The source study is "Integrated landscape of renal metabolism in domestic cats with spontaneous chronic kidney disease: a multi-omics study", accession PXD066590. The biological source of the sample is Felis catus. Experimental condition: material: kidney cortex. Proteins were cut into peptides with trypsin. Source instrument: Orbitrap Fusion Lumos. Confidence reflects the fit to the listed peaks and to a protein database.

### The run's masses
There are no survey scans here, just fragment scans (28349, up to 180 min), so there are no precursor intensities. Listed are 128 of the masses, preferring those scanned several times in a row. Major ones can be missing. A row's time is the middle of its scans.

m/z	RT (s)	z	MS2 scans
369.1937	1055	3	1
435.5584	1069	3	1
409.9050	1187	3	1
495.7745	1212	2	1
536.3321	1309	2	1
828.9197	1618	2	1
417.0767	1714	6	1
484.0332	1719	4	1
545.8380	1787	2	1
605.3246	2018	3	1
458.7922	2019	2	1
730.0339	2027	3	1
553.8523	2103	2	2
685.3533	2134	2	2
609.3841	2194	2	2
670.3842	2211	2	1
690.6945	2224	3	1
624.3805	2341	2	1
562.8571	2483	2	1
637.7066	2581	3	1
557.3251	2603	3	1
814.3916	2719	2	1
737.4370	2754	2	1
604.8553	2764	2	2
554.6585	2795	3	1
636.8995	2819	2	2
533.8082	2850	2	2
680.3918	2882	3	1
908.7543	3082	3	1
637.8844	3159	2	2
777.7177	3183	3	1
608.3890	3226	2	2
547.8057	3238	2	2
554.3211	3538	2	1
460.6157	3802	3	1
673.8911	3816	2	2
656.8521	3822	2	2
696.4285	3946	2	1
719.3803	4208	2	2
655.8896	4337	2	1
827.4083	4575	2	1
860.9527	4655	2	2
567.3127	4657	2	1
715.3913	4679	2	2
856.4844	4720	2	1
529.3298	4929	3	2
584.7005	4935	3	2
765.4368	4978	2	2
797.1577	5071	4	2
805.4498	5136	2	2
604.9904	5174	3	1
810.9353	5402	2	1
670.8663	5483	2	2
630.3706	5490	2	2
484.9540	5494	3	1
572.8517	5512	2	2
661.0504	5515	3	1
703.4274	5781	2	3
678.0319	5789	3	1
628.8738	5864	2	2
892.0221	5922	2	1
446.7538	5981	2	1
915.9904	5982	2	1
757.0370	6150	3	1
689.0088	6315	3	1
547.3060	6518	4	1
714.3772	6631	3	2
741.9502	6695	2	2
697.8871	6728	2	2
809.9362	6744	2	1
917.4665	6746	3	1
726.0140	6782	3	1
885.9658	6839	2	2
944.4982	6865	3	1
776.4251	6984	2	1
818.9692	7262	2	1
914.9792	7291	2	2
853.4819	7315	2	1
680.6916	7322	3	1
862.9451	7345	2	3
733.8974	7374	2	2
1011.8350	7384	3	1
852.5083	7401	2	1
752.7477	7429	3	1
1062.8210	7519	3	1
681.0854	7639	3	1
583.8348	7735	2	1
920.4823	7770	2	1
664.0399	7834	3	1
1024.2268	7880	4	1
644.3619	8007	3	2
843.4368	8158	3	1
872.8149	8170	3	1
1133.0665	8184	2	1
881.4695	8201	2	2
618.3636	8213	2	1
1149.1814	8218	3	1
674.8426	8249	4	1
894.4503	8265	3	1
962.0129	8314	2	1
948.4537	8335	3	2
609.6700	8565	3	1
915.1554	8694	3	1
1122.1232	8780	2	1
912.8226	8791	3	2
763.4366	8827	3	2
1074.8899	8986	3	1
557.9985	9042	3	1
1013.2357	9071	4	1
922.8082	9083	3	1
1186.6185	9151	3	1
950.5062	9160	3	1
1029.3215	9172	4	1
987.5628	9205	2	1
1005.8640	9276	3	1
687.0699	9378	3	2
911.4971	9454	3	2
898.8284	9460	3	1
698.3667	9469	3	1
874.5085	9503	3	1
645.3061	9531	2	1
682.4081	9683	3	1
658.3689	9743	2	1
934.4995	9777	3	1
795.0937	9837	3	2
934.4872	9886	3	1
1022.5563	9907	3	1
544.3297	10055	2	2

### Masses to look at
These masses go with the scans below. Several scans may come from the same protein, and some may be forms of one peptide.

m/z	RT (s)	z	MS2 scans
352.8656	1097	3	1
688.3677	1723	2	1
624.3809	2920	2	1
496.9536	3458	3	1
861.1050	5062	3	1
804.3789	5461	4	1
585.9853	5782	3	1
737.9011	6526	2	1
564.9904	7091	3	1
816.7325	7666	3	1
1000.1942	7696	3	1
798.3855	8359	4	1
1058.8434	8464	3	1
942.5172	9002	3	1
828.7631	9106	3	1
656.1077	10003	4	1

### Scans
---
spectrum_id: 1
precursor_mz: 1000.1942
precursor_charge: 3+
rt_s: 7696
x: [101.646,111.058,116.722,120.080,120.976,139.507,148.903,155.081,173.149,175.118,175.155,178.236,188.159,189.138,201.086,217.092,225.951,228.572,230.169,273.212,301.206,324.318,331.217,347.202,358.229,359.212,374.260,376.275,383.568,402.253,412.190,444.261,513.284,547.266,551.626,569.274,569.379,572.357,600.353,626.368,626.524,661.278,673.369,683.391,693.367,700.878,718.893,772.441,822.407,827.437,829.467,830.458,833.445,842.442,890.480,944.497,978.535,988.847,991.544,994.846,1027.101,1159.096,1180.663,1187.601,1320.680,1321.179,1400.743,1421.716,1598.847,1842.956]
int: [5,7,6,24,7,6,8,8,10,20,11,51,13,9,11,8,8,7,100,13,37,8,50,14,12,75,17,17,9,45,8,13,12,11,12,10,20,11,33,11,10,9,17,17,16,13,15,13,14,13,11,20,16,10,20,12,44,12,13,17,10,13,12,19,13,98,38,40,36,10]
Possible identities:
  [TMT6plex]-EPGLGFNFELTEQQK[TMT6plex]EFQATAR: 99%
Fragment assignments: F immonium = 120.080; y(1) = 175.118; intact tag = 230.169; a(1) = 331.217; y(3) = 347.202; b(1) = 359.212; b(3) = 513.284; b(4) = 626.368; b(5) = 683.391; y(6) = 693.367; y(7) = 822.407; b(6) = 830.458; y(12)(2+) = 833.445; b(7) = 944.497; y(21)(2+) = 1320.680

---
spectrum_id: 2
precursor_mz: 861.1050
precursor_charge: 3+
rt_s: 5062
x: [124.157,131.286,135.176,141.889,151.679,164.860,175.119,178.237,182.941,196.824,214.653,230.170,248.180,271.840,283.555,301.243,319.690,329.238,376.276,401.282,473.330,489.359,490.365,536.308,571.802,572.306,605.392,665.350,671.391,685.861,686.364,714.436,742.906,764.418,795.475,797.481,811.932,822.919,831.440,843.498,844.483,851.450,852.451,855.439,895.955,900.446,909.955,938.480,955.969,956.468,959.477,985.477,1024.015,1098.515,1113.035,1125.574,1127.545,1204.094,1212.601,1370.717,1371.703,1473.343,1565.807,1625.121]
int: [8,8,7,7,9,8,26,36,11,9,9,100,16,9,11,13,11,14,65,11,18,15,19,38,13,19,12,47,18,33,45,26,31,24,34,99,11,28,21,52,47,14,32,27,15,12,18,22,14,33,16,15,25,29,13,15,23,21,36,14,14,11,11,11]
Possible identities:
  [TMT6plex]-VLNDRGEEVELC[Carbamidomethyl]SSVEC[Carbamidomethyl]K[TMT6plex]: 99%
Fragment assignments: intact tag = 230.170; a(1) = 301.243; b(1) = 329.238; y(1) = 376.276; y(2) = 536.308; b(8)(2+) = 571.802; b(8)(2+) M+1 = 572.306; y(3) = 665.350; b(4) = 671.391; b(10)(2+) = 685.861; b(10)(2+) M+1 = 686.364; y(4) = 764.418; y(5) = 851.450; precursor-NH3(3+) = 855.439; b(14)-H2O(2+) = 900.446; y(6) = 938.480; y(14)(2+) = 955.969; y(7) = 1098.515; b(8)-NH3 = 1125.574; b(10) = 1370.717

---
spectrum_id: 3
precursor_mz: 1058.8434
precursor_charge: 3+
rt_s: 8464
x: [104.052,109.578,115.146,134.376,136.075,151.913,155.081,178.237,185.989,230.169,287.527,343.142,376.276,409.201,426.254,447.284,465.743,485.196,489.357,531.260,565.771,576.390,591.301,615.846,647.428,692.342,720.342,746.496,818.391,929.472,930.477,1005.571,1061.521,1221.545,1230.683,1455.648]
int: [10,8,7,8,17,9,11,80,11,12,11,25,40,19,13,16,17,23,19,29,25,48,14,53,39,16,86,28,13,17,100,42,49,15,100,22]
Possible identities:
  [TMT6plex]-MTEEPLMC[Carbamidomethyl]AYC[Carbamidomethyl]VTEPGAGSDVASIK[TMT6plex]: 99%
Fragment assignments: M immonium = 104.052; Y immonium = 136.075; internal PG = 155.081; intact tag = 230.169; y(1) = 376.276; internal PGAGSD = 485.196; y(2) = 489.357; y(3) = 576.390; b(3) = 591.301; y(11)(2+) = 615.846; y(4) = 647.428; a(4) = 692.342; b(4) = 720.342; y(5) = 746.496; b(6) = 930.477; y(8) = 1005.571; b(7) = 1061.521; b(8) = 1221.545; y(11) = 1230.683; b(10) = 1455.648

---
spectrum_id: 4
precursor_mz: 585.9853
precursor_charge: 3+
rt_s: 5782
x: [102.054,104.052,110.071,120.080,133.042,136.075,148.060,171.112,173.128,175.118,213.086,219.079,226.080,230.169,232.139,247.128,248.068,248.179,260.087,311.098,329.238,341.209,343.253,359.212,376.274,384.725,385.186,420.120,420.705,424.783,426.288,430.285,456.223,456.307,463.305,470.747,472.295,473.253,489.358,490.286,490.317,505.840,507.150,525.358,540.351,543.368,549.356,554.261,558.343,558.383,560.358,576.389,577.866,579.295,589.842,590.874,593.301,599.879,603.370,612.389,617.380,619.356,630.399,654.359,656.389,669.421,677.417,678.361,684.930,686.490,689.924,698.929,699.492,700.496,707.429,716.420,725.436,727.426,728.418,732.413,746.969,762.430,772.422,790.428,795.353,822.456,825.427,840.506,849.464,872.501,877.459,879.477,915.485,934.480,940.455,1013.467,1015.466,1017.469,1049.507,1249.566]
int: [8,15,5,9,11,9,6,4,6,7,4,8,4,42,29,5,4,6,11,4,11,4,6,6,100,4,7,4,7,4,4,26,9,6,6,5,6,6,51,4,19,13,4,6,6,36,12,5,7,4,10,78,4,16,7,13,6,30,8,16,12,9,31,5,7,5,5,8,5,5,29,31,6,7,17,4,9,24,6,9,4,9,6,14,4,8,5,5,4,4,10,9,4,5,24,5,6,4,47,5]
Possible identities:
  [TMT6plex]-VTISC[Carbamidomethyl]SGDMSLK[TMT6plex]: 99%
Fragment assignments: M immonium = 104.052; C(cam) immonium = 133.042; internal MS = 219.079; intact tag = 230.169; internal SC[Carbamidomethyl] = 248.068; internal SGD = 260.087; b(1) = 329.238; y(1) = 376.274; b(2) = 430.285; y(2) = 489.358; b(3)-H2O = 525.358; b(3) = 543.368; y(3)-H2O = 558.383; y(3) = 576.389; b(4)-H2O = 612.389; b(4) = 630.399; y(4) = 707.429; a(5) = 762.430; b(5)-H2O = 772.422; b(5) = 790.428; y(5) = 822.456; a(6) = 849.464; b(6) = 877.459; y(6) = 879.477; b(7) = 934.480; b(8) = 1049.507; b(10)-H2O = 1249.566

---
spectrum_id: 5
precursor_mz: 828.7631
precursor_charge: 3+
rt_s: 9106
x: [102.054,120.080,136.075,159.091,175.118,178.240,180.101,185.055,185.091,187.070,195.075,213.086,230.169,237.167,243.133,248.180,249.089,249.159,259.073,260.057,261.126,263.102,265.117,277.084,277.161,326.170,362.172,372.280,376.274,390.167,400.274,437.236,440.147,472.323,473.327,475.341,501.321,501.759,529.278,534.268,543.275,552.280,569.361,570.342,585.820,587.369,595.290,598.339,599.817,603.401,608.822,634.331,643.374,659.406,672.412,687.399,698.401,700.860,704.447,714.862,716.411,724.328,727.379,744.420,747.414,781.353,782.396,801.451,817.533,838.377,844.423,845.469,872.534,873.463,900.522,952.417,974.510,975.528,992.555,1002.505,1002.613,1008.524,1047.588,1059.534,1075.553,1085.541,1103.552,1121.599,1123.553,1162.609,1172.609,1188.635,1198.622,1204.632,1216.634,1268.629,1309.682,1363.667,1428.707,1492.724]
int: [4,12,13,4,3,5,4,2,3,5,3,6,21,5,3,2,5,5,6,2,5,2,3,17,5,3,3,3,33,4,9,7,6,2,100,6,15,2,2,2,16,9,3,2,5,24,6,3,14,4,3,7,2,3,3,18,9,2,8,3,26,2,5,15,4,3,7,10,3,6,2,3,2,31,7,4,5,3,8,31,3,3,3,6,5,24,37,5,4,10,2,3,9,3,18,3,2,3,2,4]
Possible identities:
  [TMT6plex]-GITWGEETLM[Oxidation]EYLENPK[TMT6plex]: 99%
Fragment assignments: E immonium = 102.054; Y immonium = 136.075; W immonium = 159.091; internal GE = 187.070; intact tag = 230.169; y(2)(2+) = 237.167; internal LE = 243.133; internal M[Oxidation]E-CO = 249.089; internal M[Oxidation]E-H2O = 259.073; internal LM[Oxidation] = 261.126; internal M[Oxidation]E = 277.084; internal TLM[Oxidation] = 362.172; a(2) = 372.280; y(1) = 376.274; internal LM[Oxidation]E = 390.167; b(2) = 400.274; internal M[Oxidation]EY = 440.147; y(2) = 473.327; b(3) = 501.321; y(3)-H2O = 569.361; y(3)-NH3 = 570.342; y(3) = 587.369; a(4) = 659.406; b(4) = 687.399; y(4)-H2O = 698.401; y(4) = 716.411; b(5) = 744.420; a(6) = 845.469; b(6) = 873.463; a(7) = 974.510; y(6)-NH3 = 975.528; y(6) = 992.555; b(7) = 1002.505; a(8) = 1075.553; b(8)-H2O = 1085.541; b(8) = 1103.552; y(7) = 1121.599; a(9) = 1188.635; b(9)-H2O = 1198.622; y(8)-CH4SO = 1204.632; b(9) = 1216.634; y(8) = 1268.629; b(10) = 1363.667; b(11)-CH4SO = 1428.707; b(11) = 1492.724

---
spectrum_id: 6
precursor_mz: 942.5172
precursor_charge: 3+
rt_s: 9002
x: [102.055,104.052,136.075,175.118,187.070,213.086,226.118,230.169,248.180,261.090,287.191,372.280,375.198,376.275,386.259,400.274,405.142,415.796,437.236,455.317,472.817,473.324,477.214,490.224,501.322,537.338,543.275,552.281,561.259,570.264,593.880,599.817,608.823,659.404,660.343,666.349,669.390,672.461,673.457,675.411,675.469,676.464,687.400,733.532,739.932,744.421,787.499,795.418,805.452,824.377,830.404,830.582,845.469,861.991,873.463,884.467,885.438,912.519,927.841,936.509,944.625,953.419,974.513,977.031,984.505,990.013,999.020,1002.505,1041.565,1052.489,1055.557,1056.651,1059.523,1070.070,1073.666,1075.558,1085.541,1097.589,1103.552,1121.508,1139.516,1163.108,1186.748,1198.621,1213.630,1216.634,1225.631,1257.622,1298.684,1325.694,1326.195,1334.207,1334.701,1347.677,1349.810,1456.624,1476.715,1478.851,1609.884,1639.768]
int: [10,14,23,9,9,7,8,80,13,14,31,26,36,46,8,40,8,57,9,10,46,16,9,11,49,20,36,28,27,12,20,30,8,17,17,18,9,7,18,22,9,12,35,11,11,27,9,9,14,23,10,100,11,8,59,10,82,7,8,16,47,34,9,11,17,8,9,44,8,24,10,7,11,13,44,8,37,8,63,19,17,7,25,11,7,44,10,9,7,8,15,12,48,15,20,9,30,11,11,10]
Against scan 5, the neutral mass is about 341.26 Da heavier. Shared peaks include scan 5's b(3), b(4), b(5), b(6), b(7), b(8), b(9) and y(1). Moved by the same mass: that scan's y(8) to 1609.884 (y(9) here).
Possible identities:
  [TMT6plex]-GITWGEETLMEYLENPK[TMT6plex]K[TMT6plex]: 99%
Fragment assignments: E immonium = 102.055; M immonium = 104.052; Y immonium = 136.075; internal GE = 187.070; intact tag = 230.169; internal ME = 261.090; b(1) = 287.191; a(2) = 372.280; y(1) = 376.275; b(2) = 400.274; y(3)(2+) = 415.796; internal PK[TMT6plex] = 455.317; y(4)(2+) = 472.817; a(3) = 473.324; b(3) = 501.322; y(5)(2+) = 537.338; y(6)(2+) = 593.880; a(4) = 659.404; b(4)-H2O = 669.390; y(7)(2+) = 675.411; b(4) = 687.400; y(2) = 733.532; y(8)(2+) = 739.932; b(5) = 744.421; y(9)(2+) = 805.452; y(3) = 830.582; a(6) = 845.469; y(10)(2+) = 861.991; b(6) = 873.463; y(11)(2+) = 912.519; precursor-H2O(3+) = 936.509; y(4) = 944.625; a(7) = 974.513; y(12)(2+) = 977.031; b(7) = 1002.505; y(13)(2+) = 1041.565; y(14)(2+) = 1070.070; y(5) = 1073.666; a(8) = 1075.558; b(8)-H2O = 1085.541; b(8) = 1103.552; y(15)(2+) = 1163.108; y(6) = 1186.748; b(9)-H2O = 1198.621; y(16)(2+) = 1213.630; b(9) = 1216.634; b(17)(2+) = 1225.631; b(10) = 1347.677; y(7) = 1349.810; b(11) = 1476.715; y(8) = 1478.851; y(9) = 1609.884; b(12) = 1639.768

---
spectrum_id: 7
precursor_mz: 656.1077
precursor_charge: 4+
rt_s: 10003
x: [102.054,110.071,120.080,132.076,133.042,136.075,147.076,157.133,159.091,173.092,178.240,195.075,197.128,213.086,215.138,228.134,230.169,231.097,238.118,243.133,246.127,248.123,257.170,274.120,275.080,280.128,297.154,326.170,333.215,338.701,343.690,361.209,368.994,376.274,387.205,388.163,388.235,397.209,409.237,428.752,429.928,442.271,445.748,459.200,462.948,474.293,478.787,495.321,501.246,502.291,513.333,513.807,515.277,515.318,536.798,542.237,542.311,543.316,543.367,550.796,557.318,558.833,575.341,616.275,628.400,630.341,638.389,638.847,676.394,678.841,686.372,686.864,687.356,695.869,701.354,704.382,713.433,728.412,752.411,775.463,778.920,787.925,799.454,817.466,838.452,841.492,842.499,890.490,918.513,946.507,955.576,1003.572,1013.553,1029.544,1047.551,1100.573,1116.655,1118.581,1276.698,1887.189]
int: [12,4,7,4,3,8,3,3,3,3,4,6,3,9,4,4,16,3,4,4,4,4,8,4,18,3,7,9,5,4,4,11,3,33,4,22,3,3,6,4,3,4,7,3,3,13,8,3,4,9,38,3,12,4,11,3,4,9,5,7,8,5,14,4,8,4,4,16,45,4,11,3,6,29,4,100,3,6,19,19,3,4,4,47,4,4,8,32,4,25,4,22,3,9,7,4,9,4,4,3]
Possible identities:
  [TMT6plex]-MLTELETAINC[Carbamidomethyl]LIDVYHK[TMT6plex]: 99%
Fragment assignments: E immonium = 102.054; H immonium = 110.071; C(cam) immonium = 133.042; Y immonium = 136.075; internal TA = 173.092; internal LT-H2O = 197.128; internal TE-H2O = 213.086; internal LT = 215.138; internal IN = 228.134; intact tag = 230.169; internal TE = 231.097; internal EL = 243.133; internal C[Carbamidomethyl]L-CO = 246.127; y(2)(2+) = 257.170; internal C[Carbamidomethyl]L = 274.120; internal NC[Carbamidomethyl] = 275.080; a(1) = 333.215; y(3)(2+) = 338.701; b(1) = 361.209; y(1) = 376.274; internal C[Carbamidomethyl]LI = 387.205; internal INC[Carbamidomethyl] = 388.163; y(4)(2+) = 388.235; y(5)(2+) = 445.748; internal AINC[Carbamidomethyl] = 459.200; b(2) = 474.293; y(2)-H2O = 495.321; internal INC[Carbamidomethyl]L = 501.246; y(6)(2+) = 502.291; y(2) = 513.333; y(7)(2+) = 558.833; b(3) = 575.341; y(8)(2+) = 638.847; y(3) = 676.394; b(4)-H2O = 686.372; y(9)-H2O(2+) = 686.864; y(9)-NH3(2+) = 687.356; y(9)(2+) = 695.869; b(4) = 704.382; y(10)(2+) = 752.411; y(4) = 775.463; y(11)-H2O(2+) = 778.920; y(11)(2+) = 787.925; b(5)-H2O = 799.454; b(5) = 817.466; y(12)(2+) = 838.452; y(5) = 890.490; a(6) = 918.513; b(6) = 946.507; y(6) = 1003.572; b(7)-H2O = 1029.544; b(7) = 1047.551; b(8)-H2O = 1100.573; y(7) = 1116.655; y(8) = 1276.698

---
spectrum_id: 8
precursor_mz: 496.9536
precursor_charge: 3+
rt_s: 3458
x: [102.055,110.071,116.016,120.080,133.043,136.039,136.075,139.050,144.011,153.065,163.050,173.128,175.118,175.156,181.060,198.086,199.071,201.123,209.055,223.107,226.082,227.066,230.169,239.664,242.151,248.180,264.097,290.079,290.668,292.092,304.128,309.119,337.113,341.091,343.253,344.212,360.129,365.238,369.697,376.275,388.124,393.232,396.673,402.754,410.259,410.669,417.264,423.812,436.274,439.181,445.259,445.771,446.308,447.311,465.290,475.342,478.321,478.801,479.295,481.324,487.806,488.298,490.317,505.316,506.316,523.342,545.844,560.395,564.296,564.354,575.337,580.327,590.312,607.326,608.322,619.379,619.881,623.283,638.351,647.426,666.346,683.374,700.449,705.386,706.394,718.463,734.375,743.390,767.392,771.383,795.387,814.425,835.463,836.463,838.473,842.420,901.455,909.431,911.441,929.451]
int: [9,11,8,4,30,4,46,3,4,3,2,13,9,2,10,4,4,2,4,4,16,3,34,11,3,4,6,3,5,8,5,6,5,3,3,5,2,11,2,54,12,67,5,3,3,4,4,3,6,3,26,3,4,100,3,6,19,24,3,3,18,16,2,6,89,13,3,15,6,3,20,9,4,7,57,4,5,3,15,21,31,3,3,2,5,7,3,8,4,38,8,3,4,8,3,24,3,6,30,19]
Possible identities:
  [TMT6plex]-NTYYASIAK[TMT6plex]: 99%
Fragment assignments: Y immonium = 136.075; intact tag = 230.169; b(1) = 344.212; y(1) = 376.275; a(2) = 417.264; b(2) = 445.259; y(2) = 447.311; y(3) = 560.395; a(3) = 580.327; b(3)-H2O = 590.312; b(3) = 608.322; y(4) = 647.426; y(5)-H2O = 700.449; y(5) = 718.463; a(4) = 743.390; b(4) = 771.383; a(5) = 814.425; b(5) = 842.420; a(6) = 901.455; b(6)-H2O = 911.441; b(6) = 929.451

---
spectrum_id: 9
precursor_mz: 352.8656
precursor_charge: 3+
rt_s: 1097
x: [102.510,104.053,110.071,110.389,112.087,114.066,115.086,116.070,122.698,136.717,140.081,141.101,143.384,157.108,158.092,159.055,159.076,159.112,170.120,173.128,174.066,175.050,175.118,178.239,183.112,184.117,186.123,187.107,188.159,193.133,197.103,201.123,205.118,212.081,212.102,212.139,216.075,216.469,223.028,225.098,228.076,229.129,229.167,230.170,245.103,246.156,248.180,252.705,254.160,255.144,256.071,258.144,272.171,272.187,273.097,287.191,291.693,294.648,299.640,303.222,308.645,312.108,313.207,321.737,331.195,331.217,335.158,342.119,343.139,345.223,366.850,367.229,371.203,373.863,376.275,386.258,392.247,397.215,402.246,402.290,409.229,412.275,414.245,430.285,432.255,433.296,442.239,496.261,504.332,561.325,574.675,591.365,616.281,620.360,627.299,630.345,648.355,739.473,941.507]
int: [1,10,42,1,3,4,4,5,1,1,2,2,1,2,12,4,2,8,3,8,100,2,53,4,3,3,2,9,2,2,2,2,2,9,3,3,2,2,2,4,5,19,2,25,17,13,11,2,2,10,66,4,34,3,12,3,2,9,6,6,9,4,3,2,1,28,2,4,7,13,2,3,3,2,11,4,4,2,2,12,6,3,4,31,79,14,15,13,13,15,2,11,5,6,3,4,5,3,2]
Possible identities:
  [TMT6plex]-TVMSHPR: 99%
Fragment assignments: M immonium = 104.053; H immonium = 110.071; R-NH3 immonium = 112.087; y(1)-H2O = 157.108; y(1)-NH3 = 158.092; y(1) = 175.118; y(3)(2+) = 205.118; intact tag = 230.170; y(2)-H2O = 254.160; y(2)-NH3 = 255.144; y(2) = 272.171; a(1) = 303.222; b(1) = 331.217; a(2) = 402.290; y(3) = 409.229; b(2)-H2O = 412.275; b(2) = 430.285; y(4) = 496.261; b(3) = 561.325; a(4) = 620.360; y(5) = 627.299; b(4)-H2O = 630.345; b(4) = 648.355

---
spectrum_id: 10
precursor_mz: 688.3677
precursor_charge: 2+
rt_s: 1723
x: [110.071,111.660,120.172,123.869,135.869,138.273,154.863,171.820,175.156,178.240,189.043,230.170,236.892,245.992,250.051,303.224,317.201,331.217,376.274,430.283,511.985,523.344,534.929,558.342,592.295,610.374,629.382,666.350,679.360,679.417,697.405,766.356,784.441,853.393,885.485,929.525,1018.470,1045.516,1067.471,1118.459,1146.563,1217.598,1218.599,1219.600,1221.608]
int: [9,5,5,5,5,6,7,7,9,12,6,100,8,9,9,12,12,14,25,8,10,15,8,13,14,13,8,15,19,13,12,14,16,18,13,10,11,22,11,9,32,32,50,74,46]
Possible identities:
  [TMT6plex]-TC[Carbamidomethyl]TSSSFK[TMT6plex]: 99%
Fragment assignments: intact tag = 230.170; a(1) = 303.224; b(1) = 331.217; y(1) = 376.274; y(2) = 523.344; b(3) = 592.295; y(3) = 610.374; precursor-H2O(2+) = 679.360; y(4) = 697.405; b(5) = 766.356; y(5) = 784.441; b(6) = 853.393; y(6) = 885.485; y(7) = 1045.516

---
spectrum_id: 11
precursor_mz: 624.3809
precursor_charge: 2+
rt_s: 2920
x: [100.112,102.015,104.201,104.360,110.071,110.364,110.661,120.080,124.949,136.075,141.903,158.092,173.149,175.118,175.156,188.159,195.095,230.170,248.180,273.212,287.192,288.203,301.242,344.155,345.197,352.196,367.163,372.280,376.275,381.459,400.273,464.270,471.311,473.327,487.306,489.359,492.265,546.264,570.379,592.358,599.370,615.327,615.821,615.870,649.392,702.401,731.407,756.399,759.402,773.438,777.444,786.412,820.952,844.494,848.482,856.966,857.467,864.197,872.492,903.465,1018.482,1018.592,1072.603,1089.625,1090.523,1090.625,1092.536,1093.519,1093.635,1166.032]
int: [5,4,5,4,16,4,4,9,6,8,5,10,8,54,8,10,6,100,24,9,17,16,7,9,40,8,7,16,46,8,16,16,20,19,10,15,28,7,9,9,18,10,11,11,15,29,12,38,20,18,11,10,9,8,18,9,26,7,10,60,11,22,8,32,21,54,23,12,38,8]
Possible identities:
  [TMT6plex]-GLAQC[Carbamidomethyl]LK[TMT6plex]: 99%
Fragment assignments: intact tag = 230.170; b(1) = 287.192; a(2) = 372.280; y(1) = 376.275; b(2) = 400.273; b(3) = 471.311; y(2) = 489.359; b(4) = 599.370; precursor-NH3(2+) = 615.870; y(3) = 649.392; a(5) = 731.407; b(5) = 759.402; y(4) = 777.444; a(6) = 844.494; y(5) = 848.482; b(6) = 872.492

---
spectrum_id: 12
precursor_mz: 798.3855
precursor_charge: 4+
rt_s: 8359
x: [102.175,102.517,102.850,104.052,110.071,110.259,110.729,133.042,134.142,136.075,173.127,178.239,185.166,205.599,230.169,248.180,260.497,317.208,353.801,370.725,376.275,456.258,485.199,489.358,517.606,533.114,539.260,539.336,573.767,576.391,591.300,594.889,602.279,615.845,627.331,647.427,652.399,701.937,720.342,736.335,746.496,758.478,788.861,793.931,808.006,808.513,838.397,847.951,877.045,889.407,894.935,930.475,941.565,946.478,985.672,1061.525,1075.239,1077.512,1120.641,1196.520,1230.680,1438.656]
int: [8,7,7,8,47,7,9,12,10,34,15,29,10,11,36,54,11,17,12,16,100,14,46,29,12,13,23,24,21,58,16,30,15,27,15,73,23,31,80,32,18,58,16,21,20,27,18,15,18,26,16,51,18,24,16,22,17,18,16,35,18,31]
Relative to scan 3, this peptide measures about 16.00 Da heavier. Recurring here: scan 3's b(6), y(1), y(2), y(3), y(4), y(5), y(11) and y(11)(2+). Shifted by that mass: that scan's b(7) to 1077.512.
Possible identities:
  [TMT6plex]-MTEEPLM[Oxidation]C[Carbamidomethyl]AYC[Carbamidomethyl]VTEPGAGSDVASIK[TMT6plex]: 90%
Fragment assignments: M immonium = 104.052; C(cam) immonium = 133.042; Y immonium = 136.075; intact tag = 230.169; y(1) = 376.275; internal PGAGSD = 485.199; y(2) = 489.358; y(3) = 576.391; b(3) = 591.300; y(11)(2+) = 615.845; y(4) = 647.427; b(4) = 720.342; y(5) = 746.496; b(6) = 930.475; b(7) = 1077.512; y(11) = 1230.680

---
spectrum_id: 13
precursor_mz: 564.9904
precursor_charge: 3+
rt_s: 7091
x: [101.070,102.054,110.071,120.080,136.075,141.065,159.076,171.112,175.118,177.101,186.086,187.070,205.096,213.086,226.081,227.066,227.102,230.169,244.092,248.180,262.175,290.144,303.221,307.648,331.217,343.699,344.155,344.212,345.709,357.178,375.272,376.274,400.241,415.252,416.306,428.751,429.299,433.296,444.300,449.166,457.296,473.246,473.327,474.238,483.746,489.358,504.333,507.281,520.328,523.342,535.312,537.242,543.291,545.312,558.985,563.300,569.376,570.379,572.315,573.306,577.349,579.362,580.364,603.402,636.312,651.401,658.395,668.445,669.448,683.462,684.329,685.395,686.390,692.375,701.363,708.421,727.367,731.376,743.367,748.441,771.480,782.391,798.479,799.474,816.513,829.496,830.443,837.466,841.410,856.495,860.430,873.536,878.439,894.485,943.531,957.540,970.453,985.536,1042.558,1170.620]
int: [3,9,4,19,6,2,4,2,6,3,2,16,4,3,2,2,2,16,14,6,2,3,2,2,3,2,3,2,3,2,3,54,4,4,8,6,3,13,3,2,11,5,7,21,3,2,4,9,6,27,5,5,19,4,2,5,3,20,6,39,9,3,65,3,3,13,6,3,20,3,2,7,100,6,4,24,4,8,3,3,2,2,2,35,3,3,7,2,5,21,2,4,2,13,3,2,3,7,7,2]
Possible identities:
  [TMT6plex]-EN[Deamidated]VLIGEGAGFK[TMT6plex]: 98%
Fragment assignments: E immonium = 102.054; F immonium = 120.080; internal GE-CO = 159.076; internal IG = 171.112; internal GF-CO = 177.101; internal GAG = 186.086; internal GE = 187.070; internal GF = 205.096; internal GEG-H2O = 226.081; intact tag = 230.169; internal GEG = 244.092; y(2)(2+) = 262.175; a(1) = 331.217; internal IGEG = 357.178; y(1) = 376.274; b(2) = 474.238; y(2) = 523.342; a(3) = 545.312; precursor-H2O(3+) = 558.985; b(3) = 573.306; y(3) = 580.364; y(4) = 651.401; a(4) = 658.395; b(4) = 686.390; y(5) = 708.421; a(5) = 771.480; b(5) = 799.474; y(6) = 837.466; b(6) = 856.495; y(7) = 894.485; a(7) = 957.540; b(7) = 985.536; b(8) = 1042.558; b(10) = 1170.620

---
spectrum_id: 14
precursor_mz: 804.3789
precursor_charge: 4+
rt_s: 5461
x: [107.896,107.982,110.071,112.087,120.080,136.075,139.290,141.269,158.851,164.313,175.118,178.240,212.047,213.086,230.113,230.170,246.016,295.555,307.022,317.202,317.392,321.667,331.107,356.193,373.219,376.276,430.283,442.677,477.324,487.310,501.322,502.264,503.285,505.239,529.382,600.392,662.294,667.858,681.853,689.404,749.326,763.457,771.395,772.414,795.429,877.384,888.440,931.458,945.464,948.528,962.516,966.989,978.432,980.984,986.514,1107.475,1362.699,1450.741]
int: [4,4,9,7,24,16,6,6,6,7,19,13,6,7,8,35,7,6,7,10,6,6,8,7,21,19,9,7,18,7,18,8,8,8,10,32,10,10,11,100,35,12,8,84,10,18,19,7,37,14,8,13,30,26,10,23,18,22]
Possible identities:
  [TMT6plex]-SIAVYGQYGGHPC[Carbamidomethyl]VGNAFETQSC[Carbamidomethyl]EPTR: 99%
Fragment assignments: H immonium = 110.071; R-NH3 immonium = 112.087; F immonium = 120.080; Y immonium = 136.075; y(1) = 175.118; internal TQ = 230.113; intact tag = 230.170; b(1) = 317.202; y(3)-NH3 = 356.193; y(3) = 373.219; b(2) = 430.283; b(3) = 501.322; y(4) = 502.264; b(4) = 600.392; y(5) = 662.294; b(11)(2+) = 681.853; y(6) = 749.326; b(5) = 763.457; y(7) = 877.384; b(15)(2+) = 888.440; b(16)(2+) = 945.464; b(7) = 948.528; y(8) = 978.432; b(17)(2+) = 980.984; y(9) = 1107.475; b(11) = 1362.699

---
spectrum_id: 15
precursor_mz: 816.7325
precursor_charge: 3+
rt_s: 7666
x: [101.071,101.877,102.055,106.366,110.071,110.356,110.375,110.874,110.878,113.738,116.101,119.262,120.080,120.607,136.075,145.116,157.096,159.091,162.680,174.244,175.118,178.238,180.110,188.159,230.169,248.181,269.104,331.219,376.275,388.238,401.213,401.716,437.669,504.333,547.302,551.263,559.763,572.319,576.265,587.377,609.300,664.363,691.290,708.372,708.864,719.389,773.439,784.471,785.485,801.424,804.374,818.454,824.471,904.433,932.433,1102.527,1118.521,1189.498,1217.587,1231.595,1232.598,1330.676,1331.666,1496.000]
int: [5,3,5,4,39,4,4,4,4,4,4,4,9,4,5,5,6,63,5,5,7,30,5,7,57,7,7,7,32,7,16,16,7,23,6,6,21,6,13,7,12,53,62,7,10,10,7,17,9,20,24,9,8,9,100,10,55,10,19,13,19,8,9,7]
Possible identities:
  [TMT6plex]-C[Carbamidomethyl]GEDLQWLVGEMHC[Carbamidomethyl]QK[TMT6plex]: 99%
Fragment assignments: Q immonium = 101.071; E immonium = 102.055; H immonium = 110.071; internal VG = 157.096; W immonium = 159.091; intact tag = 230.169; internal MH = 269.104; y(1) = 376.275; y(4)(2+) = 401.213; y(4)(2+) M+1 = 401.716; y(2) = 504.333; y(7)(2+) = 559.763; b(3) = 576.265; y(8)(2+) = 609.300; y(3) = 664.363; b(4) = 691.290; y(4) = 801.424; b(5) = 804.374; a(6) = 904.433; b(6) = 932.433; b(7) = 1118.521; y(8) = 1217.587; b(8) = 1231.595; b(8) M+1 = 1232.598; b(9) = 1330.676

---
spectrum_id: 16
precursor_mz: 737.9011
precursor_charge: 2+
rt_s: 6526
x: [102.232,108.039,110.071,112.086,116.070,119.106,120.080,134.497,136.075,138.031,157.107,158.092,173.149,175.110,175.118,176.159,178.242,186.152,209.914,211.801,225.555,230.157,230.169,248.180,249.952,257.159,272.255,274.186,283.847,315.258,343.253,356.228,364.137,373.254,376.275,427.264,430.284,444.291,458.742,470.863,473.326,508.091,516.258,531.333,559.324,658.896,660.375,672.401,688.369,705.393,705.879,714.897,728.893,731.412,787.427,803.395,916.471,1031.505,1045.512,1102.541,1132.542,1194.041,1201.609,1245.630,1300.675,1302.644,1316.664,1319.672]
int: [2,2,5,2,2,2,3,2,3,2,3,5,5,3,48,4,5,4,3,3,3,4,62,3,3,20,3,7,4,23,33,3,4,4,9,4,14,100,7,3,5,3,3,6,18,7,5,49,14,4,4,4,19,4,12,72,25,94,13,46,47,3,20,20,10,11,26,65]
Possible identities:
  [TMT6plex]-TVEVADEEVVR: 95%
Fragment assignments: R-NH3 immonium = 112.086; y(1)-H2O = 157.107; y(1)-NH3 = 158.092; y(1) = 175.118; intact tag = 230.169; y(2)-NH3 = 257.159; y(2) = 274.186; y(3)-NH3 = 356.228; y(3) = 373.254; b(2) = 430.284; y(8)(2+) = 458.742; a(3) = 531.333; b(3) = 559.324; precursor-H2O(2+) = 728.893; y(8) = 916.471; y(9) = 1045.512; b(8) = 1102.541; b(9) = 1201.609; b(10) = 1300.675

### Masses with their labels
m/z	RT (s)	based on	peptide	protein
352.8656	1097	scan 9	[TMT6plex]-TVMSHPR	CLUH
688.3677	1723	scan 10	[TMT6plex]-TC[Carbamidomethyl]TSSSFK[TMT6plex]	Complement component C7 (A0ABI7YWA4)
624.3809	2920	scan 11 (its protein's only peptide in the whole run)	[TMT6plex]-GLAQC[Carbamidomethyl]LK[TMT6plex]	TCEAL2 (rests on one peptide)
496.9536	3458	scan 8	[TMT6plex]-NTYYASIAK[TMT6plex]	ALDH1A3
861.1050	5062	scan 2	[TMT6plex]-VLNDRGEEVELC[Carbamidomethyl]SSVEC[Carbamidomethyl]K[TMT6plex]	CLUH
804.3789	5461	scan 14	[TMT6plex]-SIAVYGQYGGHPC[Carbamidomethyl]VGNAFETQSC[Carbamidomethyl]EPTR	Complement component C7 (A0ABI7YWA4)
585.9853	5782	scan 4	[TMT6plex]-VTISC[Carbamidomethyl]SGDMSLK[TMT6plex]	Complement component C7 (A0ABI7YWA4)
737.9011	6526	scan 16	[TMT6plex]-TVEVADEEVVR	MTDH
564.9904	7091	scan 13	[TMT6plex]-EN[Deamidated]VLIGEGAGFK[TMT6plex]	ALDH1A3
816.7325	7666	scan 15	[TMT6plex]-C[Carbamidomethyl]GEDLQWLVGEMHC[Carbamidomethyl]QK[TMT6plex]	Complement component C7 (A0ABI7YWA4)
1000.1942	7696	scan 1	[TMT6plex]-EPGLGFNFELTEQQK[TMT6plex]EFQATAR	ALDH1A3
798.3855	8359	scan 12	[TMT6plex]-MTEEPLM[Oxidation]C[Carbamidomethyl]AYC[Carbamidomethyl]VTEPGAGSDVASIK[TMT6plex]	ALDH1A3
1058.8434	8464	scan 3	[TMT6plex]-MTEEPLMC[Carbamidomethyl]AYC[Carbamidomethyl]VTEPGAGSDVASIK[TMT6plex]	ALDH1A3
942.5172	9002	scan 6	[TMT6plex]-GITWGEETLMEYLENPK[TMT6plex]K[TMT6plex]	CYCS
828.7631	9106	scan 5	[TMT6plex]-GITWGEETLM[Oxidation]EYLENPK[TMT6plex]	CYCS
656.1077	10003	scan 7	[TMT6plex]-MLTELETAINC[Carbamidomethyl]LIDVYHK[TMT6plex]	S100A8

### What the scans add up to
- Scans 1, 3, 8, 12 and 13: 4 peptides of Medium-chain specific acyl-CoA dehydrogenase, mitochondrial (ALDH1A3, A0ABI7Y1A1). These scans cover residues 92-113, 209-233, 320-331 and 410-418 of its 481 residues.
- Scans 2 and 9: 2 peptides of Clustered mitochondria protein homolog (CLUH, A0ABI8AGX8). These scans cover residues 705-711 and 730-747 of its 1506 residues.
- Scans 4, 10, 14 and 15: 4 peptides of Complement component C7 (C7, A0ABI7YWA4). These scans cover residues 72-98, 357-364, 663-678 and 705-716 of its 893 residues.
- Scans 5 and 6: 2 peptides of Cytochrome c domain-containing protein (CYCS, M3X7H4). These scans cover residues 57-74 of its 105 residues.